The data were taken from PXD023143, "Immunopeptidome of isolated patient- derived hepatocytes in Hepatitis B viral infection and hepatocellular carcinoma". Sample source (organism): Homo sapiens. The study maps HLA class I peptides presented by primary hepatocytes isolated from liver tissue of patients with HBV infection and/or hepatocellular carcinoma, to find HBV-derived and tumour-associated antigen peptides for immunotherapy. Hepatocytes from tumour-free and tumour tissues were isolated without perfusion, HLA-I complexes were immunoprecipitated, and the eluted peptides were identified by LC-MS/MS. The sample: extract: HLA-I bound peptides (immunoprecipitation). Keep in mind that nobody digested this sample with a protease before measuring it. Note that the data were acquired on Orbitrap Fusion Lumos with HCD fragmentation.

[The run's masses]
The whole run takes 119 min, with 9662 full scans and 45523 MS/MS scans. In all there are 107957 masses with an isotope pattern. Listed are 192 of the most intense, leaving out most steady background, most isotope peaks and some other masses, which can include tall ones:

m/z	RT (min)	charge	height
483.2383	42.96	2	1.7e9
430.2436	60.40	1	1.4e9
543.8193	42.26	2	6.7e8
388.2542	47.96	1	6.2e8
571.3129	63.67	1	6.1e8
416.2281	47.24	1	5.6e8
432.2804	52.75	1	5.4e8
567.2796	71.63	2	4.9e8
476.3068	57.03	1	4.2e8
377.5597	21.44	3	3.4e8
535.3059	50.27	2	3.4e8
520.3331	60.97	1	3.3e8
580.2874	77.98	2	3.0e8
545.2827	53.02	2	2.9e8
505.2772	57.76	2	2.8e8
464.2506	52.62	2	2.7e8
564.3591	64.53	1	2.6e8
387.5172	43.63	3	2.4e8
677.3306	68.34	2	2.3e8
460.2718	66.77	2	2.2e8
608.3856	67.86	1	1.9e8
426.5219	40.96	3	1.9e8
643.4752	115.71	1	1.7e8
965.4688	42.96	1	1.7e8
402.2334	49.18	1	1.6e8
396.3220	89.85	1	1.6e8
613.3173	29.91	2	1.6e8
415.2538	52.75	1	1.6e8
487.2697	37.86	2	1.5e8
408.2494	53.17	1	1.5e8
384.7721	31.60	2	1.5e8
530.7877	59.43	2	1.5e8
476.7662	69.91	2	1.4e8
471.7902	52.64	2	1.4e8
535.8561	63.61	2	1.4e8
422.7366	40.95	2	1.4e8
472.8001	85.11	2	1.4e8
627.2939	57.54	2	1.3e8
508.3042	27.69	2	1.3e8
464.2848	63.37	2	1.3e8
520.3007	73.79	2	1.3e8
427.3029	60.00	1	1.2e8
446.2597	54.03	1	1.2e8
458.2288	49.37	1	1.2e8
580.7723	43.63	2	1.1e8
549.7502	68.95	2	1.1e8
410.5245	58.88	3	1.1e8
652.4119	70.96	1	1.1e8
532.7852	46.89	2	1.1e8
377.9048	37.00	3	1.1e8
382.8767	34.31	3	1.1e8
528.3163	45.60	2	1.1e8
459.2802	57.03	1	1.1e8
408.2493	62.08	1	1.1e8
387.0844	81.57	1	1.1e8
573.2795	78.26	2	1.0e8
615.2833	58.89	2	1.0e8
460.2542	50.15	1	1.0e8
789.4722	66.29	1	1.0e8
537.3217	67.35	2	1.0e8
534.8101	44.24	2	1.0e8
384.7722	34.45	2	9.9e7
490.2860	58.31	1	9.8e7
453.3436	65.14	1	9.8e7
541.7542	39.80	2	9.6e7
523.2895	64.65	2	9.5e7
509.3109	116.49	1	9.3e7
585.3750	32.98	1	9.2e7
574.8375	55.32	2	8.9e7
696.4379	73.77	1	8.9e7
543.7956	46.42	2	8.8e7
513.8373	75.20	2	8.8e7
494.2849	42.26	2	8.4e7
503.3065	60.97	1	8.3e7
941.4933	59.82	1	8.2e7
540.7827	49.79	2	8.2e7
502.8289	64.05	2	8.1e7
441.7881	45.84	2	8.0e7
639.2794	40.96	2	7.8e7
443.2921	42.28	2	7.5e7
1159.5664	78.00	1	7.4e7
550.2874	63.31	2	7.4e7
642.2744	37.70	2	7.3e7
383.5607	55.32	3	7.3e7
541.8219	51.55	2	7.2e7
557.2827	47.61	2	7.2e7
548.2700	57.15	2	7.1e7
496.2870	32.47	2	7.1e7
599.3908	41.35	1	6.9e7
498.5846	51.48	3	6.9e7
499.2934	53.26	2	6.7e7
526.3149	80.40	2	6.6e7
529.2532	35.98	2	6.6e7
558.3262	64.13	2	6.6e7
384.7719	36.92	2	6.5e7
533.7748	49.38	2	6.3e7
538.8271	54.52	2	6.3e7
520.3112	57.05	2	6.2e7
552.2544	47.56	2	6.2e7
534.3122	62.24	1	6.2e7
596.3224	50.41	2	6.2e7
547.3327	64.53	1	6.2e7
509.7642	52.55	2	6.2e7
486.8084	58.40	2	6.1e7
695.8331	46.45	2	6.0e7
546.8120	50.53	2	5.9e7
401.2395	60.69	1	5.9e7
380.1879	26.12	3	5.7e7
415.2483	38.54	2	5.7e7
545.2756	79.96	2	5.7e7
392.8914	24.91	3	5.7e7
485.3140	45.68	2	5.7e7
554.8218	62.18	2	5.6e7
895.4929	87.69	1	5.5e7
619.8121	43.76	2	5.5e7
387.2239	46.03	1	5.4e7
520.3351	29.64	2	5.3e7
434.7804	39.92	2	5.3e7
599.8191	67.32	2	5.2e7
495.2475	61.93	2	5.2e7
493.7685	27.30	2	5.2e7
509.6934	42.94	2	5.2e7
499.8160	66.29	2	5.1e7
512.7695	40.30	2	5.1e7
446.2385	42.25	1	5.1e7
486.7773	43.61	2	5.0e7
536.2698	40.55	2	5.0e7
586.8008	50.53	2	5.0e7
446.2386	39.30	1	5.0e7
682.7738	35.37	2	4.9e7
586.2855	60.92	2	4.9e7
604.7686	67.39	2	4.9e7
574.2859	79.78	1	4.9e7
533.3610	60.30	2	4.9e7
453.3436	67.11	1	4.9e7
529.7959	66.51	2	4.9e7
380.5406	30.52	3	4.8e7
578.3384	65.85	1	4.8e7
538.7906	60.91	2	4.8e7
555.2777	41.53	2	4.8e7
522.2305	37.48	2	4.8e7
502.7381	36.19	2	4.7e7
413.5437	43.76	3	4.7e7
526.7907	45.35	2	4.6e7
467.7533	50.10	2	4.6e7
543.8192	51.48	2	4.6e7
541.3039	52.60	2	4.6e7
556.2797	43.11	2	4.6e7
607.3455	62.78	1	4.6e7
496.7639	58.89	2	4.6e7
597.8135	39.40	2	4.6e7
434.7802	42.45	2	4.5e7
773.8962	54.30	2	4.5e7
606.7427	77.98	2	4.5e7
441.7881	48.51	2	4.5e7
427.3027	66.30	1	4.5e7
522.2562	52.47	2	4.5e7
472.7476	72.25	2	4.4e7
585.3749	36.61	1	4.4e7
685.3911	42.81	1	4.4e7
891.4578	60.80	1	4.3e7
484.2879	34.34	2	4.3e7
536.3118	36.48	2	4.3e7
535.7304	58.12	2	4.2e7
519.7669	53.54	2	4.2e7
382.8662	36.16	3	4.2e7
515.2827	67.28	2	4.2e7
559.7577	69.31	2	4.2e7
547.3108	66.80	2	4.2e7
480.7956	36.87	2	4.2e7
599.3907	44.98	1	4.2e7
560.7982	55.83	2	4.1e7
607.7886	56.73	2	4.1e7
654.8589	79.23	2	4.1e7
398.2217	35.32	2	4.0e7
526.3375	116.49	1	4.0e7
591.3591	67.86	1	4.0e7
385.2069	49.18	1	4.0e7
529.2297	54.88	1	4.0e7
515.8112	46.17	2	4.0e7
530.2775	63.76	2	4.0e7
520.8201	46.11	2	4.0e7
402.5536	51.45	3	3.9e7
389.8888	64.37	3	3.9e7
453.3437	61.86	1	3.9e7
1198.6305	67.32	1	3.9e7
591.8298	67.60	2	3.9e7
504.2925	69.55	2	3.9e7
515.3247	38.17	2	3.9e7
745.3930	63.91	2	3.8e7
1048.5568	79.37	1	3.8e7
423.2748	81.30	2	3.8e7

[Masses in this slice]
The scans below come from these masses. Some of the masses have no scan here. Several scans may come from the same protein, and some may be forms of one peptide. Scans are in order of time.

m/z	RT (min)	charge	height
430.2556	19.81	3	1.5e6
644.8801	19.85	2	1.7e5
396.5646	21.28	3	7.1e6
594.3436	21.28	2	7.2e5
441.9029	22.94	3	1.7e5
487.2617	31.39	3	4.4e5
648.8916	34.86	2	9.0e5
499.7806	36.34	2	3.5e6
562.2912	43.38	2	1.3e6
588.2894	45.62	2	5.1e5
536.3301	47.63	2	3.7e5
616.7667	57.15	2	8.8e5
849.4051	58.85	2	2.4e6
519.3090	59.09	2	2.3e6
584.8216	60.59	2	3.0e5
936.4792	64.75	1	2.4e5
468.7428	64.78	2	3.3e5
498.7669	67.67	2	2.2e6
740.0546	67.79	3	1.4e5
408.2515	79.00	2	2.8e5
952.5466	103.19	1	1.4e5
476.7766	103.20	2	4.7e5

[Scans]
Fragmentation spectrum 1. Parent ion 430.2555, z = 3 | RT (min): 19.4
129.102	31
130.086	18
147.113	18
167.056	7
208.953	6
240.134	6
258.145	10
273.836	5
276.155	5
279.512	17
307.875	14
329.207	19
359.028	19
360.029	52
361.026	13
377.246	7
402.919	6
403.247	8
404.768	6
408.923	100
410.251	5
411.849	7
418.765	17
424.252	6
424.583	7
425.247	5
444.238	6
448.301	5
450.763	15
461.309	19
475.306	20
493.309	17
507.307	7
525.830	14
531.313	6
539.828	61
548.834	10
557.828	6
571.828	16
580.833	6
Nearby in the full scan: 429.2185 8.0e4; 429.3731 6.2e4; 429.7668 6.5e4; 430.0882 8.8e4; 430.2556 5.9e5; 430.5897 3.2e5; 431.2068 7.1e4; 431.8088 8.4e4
Proposed peptide: RRLKAQM(+15.99)IEK
P(correct): 90%
Peak annotations: 147.113: y1, 276.155: y2, 377.246: b6++, 450.763: b7++, 507.307: b8++, 571.828: b9++, 129.102: y1-H2O, 130.086: y1-NH3, 258.145: y2-H2O, 557.828: y9-H2O++, 408.923: precursor-CH4SO+++, 424.252: precursor-H2O+++, 424.583: precursor-NH3+++

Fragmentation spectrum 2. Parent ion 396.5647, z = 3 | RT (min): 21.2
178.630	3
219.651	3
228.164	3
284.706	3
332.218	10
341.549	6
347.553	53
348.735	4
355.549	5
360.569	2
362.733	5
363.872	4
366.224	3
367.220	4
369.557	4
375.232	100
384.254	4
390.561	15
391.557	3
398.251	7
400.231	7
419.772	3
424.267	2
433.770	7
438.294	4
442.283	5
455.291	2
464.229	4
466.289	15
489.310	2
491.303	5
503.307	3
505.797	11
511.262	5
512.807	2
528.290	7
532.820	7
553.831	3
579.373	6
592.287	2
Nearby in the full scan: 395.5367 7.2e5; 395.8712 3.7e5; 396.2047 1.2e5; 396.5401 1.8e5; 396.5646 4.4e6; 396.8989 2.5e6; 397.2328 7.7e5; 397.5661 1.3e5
Proposed peptide: RRAVLQAARM(+15.99)
P(correct): 99%
Peak annotations: 464.229: y4, 592.287: y5, 362.733: b6++, 398.251: b7++, 433.770: b8++, 400.231: y4-CH4SO, 528.290: y5-CH4SO, 367.220: b3-NH3, 466.289: b4-NH3, 579.373: b5-NH3, 503.307: b9-NH3++, 375.232: precursor-CH4SO+++, 390.561: precursor-H2O+++

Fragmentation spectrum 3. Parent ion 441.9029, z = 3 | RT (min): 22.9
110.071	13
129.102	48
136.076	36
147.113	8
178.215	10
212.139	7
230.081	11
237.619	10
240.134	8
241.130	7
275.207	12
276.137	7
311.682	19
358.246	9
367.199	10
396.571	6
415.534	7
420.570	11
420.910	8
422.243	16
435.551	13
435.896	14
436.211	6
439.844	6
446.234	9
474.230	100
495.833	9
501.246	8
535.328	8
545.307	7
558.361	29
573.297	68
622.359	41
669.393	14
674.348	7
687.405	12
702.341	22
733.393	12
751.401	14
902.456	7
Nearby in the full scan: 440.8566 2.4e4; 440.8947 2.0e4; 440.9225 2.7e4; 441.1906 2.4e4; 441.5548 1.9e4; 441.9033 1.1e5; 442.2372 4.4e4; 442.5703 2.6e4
Proposed peptide: TRSEVESLM(+15.99)KK
P(correct): 99%
Peak annotations: 147.113: y1, 275.207: y2, 422.243: y3, 535.328: y4, 622.359: y5, 311.682: y5++, 751.401: y6, 474.230: b4, 237.619: b4++, 573.297: b5, 702.341: b6, 902.456: b8, 129.102: y1-H2O, 358.246: y3-CH4SO, 558.361: y5-CH4SO, 687.405: y6-CH4SO, 733.393: y6-H2O, 367.199: y6-H2O++, 241.130: b2-NH3, 446.234: a4, 545.307: a5, 674.348: a6, 420.570: precursor-CH4SO+++, 435.896: precursor-H2O+++, 276.137: int(M(+15.99)K)

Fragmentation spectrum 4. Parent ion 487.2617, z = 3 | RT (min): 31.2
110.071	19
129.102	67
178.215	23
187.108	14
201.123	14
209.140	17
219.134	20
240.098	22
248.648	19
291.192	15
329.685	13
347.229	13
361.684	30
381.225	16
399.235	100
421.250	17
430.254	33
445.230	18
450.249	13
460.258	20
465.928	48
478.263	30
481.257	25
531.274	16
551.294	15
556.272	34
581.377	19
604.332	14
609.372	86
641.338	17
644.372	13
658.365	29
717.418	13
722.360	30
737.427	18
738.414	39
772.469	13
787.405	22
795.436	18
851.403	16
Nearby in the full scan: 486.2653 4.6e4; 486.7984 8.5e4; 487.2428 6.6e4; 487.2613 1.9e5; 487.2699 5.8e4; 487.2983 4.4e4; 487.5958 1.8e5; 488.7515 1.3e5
Proposed peptide: ERLPLEGNTM(+15.99)RK
P(correct): 99%
Peak annotations: 450.249: y3, 551.294: y4, 722.360: y6, 361.684: y6++, 851.403: y7, 531.274: y9++, 399.235: b3, 248.648: b4++, 609.372: b5, 738.414: b6, 795.436: b7, 129.102: y1-H2O, 658.365: y6-CH4SO, 329.685: y6-CH4SO++, 787.405: y7-CH4SO, 381.225: b3-H2O, 581.377: a5, 465.928: precursor-CH4SO+++, 481.257: precursor-H2O+++

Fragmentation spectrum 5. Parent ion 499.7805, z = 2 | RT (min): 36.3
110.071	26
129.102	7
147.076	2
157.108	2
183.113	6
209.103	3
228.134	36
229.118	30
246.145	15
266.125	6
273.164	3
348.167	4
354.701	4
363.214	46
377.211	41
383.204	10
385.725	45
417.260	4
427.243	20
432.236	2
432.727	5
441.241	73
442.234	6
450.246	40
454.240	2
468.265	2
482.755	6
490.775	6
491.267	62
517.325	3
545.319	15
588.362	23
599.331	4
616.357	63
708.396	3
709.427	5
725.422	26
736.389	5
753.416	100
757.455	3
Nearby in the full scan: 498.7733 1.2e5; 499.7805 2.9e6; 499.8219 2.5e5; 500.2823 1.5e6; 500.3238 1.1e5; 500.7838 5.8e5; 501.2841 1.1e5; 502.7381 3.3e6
Proposed peptide: RLFQAHQV
P(correct): 99%
Peak annotations: 246.145: y2, 383.204: y3, 454.240: y4, 417.260: b3, 545.319: b4, 273.164: b4++, 616.357: b5, 753.416: b6, 377.211: b6++, 441.241: b7++, 228.134: y2-H2O, 229.118: y2-NH3, 599.331: b5-NH3, 736.389: b6-NH3, 432.236: b7-H2O++, 432.727: b7-NH3++, 517.325: a4, 588.362: a5, 725.422: a6, 490.775: precursor-H2O++, 491.267: precursor-NH3++, 209.103: int(AH), 266.125: int(HQ), 110.071: H immonium

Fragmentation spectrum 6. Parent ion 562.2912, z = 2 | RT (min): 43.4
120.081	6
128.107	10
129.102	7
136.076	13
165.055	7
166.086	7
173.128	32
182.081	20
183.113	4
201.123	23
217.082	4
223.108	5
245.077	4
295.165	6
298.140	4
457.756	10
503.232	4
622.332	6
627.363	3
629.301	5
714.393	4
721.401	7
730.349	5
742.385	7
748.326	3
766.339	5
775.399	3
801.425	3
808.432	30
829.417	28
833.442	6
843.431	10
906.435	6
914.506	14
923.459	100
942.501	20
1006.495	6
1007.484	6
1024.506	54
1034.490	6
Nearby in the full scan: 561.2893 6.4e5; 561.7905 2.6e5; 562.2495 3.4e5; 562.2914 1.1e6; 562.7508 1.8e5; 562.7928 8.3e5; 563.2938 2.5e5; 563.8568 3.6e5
Proposed peptide: VTDSVRGNLY
P(correct): 99%
Peak annotations: 182.081: y1, 295.165: y2, 622.332: y5, 721.401: y6, 808.432: y7, 923.459: y8, 1024.506: y9, 201.123: b2, 829.417: b8, 942.501: b9, 906.435: y8-NH3, 1006.495: y9-H2O, 1007.484: y9-NH3, 183.113: b2-H2O, 298.140: b3-H2O, 173.128: a2, 801.425: a8, 914.506: a9, 217.082: int(TD), 136.076: Y immonium

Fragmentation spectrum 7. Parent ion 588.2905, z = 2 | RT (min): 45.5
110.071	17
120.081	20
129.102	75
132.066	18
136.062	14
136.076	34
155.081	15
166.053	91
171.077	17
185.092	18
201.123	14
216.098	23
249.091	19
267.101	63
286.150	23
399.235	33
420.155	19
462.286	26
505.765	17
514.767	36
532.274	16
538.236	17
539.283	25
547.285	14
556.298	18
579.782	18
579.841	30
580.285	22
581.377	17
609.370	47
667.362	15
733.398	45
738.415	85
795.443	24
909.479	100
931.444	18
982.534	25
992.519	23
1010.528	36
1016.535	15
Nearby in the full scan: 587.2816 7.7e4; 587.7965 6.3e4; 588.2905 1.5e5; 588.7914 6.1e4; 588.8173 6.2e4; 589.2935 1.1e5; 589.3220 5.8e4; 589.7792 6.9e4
Against scan 4, the neutral mass is about 284.20 Da lighter. The peaks in common include scan 4's b3, b5, b6 and b7. Shifted by that mass: scan 4's y3 to 166.053 (y1 here), y4 to 267.101 (y2 here).
Proposed peptide: ERLPLEGNTM(+15.99)
P(correct): 99%
Peak annotations: 166.053: y1, 267.101: y2, 286.150: b2, 399.235: b3, 609.370: b5, 738.415: b6, 795.443: b7, 909.479: b8, 1010.528: b9, 505.765: b9++, 249.091: y2-H2O, 420.155: y4-H2O, 514.767: y9-H2O++, 992.519: b9-H2O, 581.377: a5, 982.534: a9, 579.782: precursor-NH3++, 216.098: int(NT), 580.285: precursor-NH3++ M+1

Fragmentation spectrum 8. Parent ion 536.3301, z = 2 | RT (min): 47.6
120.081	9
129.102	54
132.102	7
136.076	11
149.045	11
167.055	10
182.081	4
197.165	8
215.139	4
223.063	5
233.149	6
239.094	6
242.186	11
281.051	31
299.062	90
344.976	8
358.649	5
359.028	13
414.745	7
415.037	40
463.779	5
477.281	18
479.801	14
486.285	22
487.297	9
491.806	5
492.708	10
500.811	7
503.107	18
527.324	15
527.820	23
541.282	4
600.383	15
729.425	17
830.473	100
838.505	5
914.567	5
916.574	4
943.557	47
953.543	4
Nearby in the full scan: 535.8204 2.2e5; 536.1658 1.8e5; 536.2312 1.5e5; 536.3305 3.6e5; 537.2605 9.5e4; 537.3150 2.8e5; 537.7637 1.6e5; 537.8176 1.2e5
Proposed peptide: KLTELQLRA
P(correct): 99%
Peak annotations: 487.297: y4, 600.383: y5, 729.425: y6, 830.473: y7, 943.557: y8, 242.186: b2, 491.806: b8++, 527.324: precursor-H2O++, 527.820: precursor-NH3++

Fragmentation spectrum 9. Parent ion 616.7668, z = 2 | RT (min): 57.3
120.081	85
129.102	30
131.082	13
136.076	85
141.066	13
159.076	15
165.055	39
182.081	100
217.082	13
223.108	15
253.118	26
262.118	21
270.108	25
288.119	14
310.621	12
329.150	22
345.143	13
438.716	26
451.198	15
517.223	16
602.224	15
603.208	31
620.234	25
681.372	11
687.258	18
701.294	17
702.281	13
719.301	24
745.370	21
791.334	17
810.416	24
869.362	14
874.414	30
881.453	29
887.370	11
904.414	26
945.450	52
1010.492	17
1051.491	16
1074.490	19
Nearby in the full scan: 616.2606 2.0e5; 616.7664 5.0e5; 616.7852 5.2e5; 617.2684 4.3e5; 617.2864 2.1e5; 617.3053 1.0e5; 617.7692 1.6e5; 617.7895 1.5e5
Proposed peptide: QTDQM(+15.99)VFNAY
P(correct): 99%
Peak annotations: 182.081: y1, 253.118: y2, 345.143: b3, 620.234: b5, 719.301: b6, 602.224: b5-H2O, 603.208: b5-NH3, 701.294: b6-H2O, 702.281: b6-NH3, 217.082: int(TD), 262.118: int(FN), 120.081: F immonium, 136.076: Y immonium
Probably co-isolated: ASEAEM(+15.99)RLFY/2 at m/z 616.79, with 159.076: b2, 288.119: b3, 329.150: y2, 745.370: y5, 791.334: b7, 874.414: y6, 904.414: b8, 945.450: y7, 1051.491: b9, 1074.490: y8

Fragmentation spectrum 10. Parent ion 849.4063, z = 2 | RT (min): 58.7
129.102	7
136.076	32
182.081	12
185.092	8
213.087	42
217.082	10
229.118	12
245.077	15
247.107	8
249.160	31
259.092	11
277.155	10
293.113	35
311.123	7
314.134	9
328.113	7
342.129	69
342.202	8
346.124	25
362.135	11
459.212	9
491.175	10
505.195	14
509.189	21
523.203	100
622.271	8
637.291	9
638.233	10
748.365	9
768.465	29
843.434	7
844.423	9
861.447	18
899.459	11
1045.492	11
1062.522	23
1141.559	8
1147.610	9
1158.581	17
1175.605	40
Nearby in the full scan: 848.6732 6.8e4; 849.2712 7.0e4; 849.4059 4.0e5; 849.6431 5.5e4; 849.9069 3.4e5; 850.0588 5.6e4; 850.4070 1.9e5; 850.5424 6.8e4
Proposed peptide: YLDNNKISNIPDEY
P(correct): 99%
Peak annotations: 182.081: y1, 311.123: y2, 523.203: y4, 277.155: b2, 748.365: b6, 861.447: b7, 1062.522: b9, 1175.605: b10, 293.113: y2-H2O, 505.195: y4-H2O, 843.434: b7-H2O, 844.423: b7-NH3, 1045.492: b9-NH3, 1158.581: b10-NH3, 249.160: a2, 1147.610: a10, 185.092: int(PD-CO), 213.087: int(PD), 217.082: int(DE-CO), 229.118: int(LD), 245.077: int(DE), 342.129: int(PDE), 136.076: Y immonium

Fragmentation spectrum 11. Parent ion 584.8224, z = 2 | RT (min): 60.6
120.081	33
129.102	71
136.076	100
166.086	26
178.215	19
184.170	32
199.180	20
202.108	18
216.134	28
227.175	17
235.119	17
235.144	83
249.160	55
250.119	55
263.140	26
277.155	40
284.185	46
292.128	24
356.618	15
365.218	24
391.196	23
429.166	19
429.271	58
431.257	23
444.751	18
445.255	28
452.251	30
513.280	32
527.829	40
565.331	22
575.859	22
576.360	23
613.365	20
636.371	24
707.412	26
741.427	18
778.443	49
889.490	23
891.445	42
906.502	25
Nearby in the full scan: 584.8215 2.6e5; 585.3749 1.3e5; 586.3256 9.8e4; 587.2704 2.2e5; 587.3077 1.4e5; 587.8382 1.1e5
Proposed peptide: VYQAAALSKAF
P(correct): 99%
Peak annotations: 166.086: y1, 365.218: y3, 452.251: y4, 565.331: y5, 636.371: y6, 707.412: y7, 778.443: y8, 906.502: y9, 263.140: b2, 391.196: b3, 889.490: y9-NH3, 444.751: y9-H2O++, 235.144: a2, 216.134: int(SK), 292.128: int(YQ), 120.081: F immonium, 136.076: Y immonium

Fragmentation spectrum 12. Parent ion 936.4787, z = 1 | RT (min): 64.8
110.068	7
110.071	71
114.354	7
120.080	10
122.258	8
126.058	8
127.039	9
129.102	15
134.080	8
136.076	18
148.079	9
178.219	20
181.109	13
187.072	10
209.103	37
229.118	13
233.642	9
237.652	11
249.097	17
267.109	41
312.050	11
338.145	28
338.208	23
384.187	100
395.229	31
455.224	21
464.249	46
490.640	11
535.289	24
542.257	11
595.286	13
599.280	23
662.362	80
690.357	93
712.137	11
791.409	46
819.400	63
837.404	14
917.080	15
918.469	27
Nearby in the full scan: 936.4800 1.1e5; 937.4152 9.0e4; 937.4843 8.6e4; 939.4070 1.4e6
Proposed peptide: (-17.03)-QLLGSAHEV
P(correct): 99%
Peak annotations: 384.187: y3, 455.224: y4, 542.257: y5, 599.280: y6, 338.208: b3, 395.229: b4, 690.357: b7, 819.400: b8, 229.118: y2-H2O, 464.249: b5-H2O, 535.289: b6-H2O, 662.362: a7, 791.409: a8, 918.469: precursor-H2O, 181.109: int(AH-CO), 209.103: int(AH), 249.097: int(HE-H2O), 267.109: int(HE), 338.145: int(AHE), 110.071: H immonium

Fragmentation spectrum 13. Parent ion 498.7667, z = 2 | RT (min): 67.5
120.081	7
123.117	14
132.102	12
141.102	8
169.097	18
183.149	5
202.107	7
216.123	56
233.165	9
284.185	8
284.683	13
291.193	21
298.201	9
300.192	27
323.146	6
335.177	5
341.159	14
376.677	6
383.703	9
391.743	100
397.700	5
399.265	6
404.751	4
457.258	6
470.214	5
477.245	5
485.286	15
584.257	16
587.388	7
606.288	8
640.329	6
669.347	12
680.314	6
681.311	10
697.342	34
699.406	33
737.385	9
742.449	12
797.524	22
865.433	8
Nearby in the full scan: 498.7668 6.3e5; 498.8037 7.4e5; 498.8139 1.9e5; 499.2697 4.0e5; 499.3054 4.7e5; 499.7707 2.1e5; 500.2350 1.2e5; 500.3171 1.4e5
Proposed peptide: GQHFNIPAI
P(correct): 99%
Peak annotations: 132.102: y1, 300.192: y3, 323.146: b3, 470.214: b4, 584.257: b5, 697.342: b6, 397.700: b7++, 865.433: b8, 680.314: b6-NH3, 669.347: a6, 120.081: F immonium

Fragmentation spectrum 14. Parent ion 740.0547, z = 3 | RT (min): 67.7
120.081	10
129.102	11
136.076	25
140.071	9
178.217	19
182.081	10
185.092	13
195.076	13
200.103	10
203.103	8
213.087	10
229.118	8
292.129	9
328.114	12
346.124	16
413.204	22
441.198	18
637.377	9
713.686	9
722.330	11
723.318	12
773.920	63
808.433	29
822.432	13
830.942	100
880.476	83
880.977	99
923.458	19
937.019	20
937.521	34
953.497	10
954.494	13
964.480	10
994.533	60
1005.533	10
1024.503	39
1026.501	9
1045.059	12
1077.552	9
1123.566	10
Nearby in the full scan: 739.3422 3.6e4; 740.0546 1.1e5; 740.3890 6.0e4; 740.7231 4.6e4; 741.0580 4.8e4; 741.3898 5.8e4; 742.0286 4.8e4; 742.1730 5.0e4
Relative to scan 6, the neutral mass is about 1094.57 Da heavier. The peaks in common include that scan's y1, y7, y8 and y9.
Proposed peptide: ETDLVNPRGIVTDSVRGNLY
P(correct): 99%
Peak annotations: 182.081: y1, 808.433: y7, 923.458: y8, 1024.503: y9, 1123.566: y10, 773.920: y14++, 830.942: y15++, 880.476: y16++, 937.019: y17++, 994.533: y18++, 1045.059: y19++, 346.124: b3, 822.432: y15-NH3++, 213.087: b2-H2O, 328.114: b3-H2O, 441.198: b4-H2O, 964.480: b9-H2O, 953.497: b18-H2O++, 203.103: a2, 229.118: int(DL), 136.076: Y immonium, 880.977: y16++ M+1, 937.521: y17++ M+1

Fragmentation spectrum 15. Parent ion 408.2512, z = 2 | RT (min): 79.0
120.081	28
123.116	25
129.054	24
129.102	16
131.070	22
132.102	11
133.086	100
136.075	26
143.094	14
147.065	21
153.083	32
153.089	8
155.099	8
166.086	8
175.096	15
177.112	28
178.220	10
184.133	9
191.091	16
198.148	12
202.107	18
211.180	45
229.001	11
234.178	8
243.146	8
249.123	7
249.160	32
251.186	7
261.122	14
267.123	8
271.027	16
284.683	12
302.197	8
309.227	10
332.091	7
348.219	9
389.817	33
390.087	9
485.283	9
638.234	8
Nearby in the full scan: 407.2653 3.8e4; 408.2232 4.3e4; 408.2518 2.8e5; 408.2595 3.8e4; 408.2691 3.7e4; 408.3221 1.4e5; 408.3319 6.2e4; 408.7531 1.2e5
Proposed peptide: no reliable match

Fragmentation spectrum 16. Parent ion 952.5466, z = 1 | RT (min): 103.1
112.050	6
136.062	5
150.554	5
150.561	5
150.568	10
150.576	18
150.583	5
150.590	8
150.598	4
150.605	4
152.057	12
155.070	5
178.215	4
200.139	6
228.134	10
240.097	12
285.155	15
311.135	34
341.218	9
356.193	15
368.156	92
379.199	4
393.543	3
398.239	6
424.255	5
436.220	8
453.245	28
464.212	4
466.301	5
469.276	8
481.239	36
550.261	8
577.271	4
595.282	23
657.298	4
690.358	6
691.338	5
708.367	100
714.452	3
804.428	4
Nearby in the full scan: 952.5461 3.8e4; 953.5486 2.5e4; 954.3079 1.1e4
Proposed peptide: (-17.03)-QQAGLNLLI
P(correct): 99%
Peak annotations: 240.097: b2, 311.135: b3, 368.156: b4, 481.239: b5, 595.282: b6, 708.367: b7, 464.212: b5-NH3, 577.271: b6-H2O, 690.358: b7-H2O, 691.338: b7-NH3, 804.428: b8-NH3, 453.245: a5, 200.139: int(LN-CO), 228.134: int(LN), 285.155: int(GLN), 341.218: int(LNL), 356.193: int(AGLN), 398.239: int(GLNL)

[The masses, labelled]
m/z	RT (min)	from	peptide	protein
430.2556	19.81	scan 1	RRLKAQM(+15.99)IEK	SPTAN1
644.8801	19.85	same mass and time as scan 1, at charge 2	RRLKAQM(+15.99)IEK	SPTAN1
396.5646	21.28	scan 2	RRAVLQAARM(+15.99)	HYOU1
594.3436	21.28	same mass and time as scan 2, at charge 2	RRAVLQAARM(+15.99)	HYOU1
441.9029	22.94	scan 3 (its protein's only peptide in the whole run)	TRSEVESLM(+15.99)KK	ARHGAP26 (rests on one peptide)
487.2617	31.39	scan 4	ERLPLEGNTM(+15.99)RK	NID1
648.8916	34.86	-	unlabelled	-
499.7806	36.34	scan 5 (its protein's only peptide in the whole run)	RLFQAHQV	MRNIP (rests on one peptide)
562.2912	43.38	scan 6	VTDSVRGNLY	NID1
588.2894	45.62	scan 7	ERLPLEGNTM(+15.99)	NID1
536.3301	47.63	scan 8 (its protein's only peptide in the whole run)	KLTELQLRA	TMED4 (rests on one peptide)
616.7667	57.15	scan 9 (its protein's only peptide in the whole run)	QTDQM(+15.99)VFNAY	CHMP7 (rests on one peptide)
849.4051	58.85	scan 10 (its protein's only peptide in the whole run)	YLDNNKISNIPDEY	LUM (rests on one peptide)
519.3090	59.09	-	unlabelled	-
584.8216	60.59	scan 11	VYQAAALSKAF	HYOU1
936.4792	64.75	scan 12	(-17.03)-QLLGSAHEV	SPTAN1
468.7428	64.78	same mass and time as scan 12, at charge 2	(-17.03)-QLLGSAHEV	SPTAN1
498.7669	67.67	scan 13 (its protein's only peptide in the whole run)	GQHFNIPAI	KYNU (rests on one peptide)
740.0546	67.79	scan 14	ETDLVNPRGIVTDSVRGNLY	NID1
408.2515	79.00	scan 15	unlabelled	-
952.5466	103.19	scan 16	(-17.03)-QQAGLNLLI	ARMCX6
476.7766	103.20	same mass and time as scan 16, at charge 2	(-17.03)-QQAGLNLLI	ARMCX6

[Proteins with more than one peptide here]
- Scans 1 and 12: 2 peptides of Spectrin alpha chain, non-erythrocytic 1 (SPTAN1, Q13813). These scans cover residues 1227-1235 and 1534-1543 of its 2472 residues.
- Scans 2 and 11: 2 peptides of Hypoxia up-regulated protein 1 (HYOU1, Q9Y4L1). These scans cover residues 185-194 and 420-430 of its 999 residues.
- Scans 4, 6, 7 and 14: 4 peptides of Nidogen-1 (NID1, P14543). These scans cover residues 955-966 and 1060-1079 of its 1247 residues.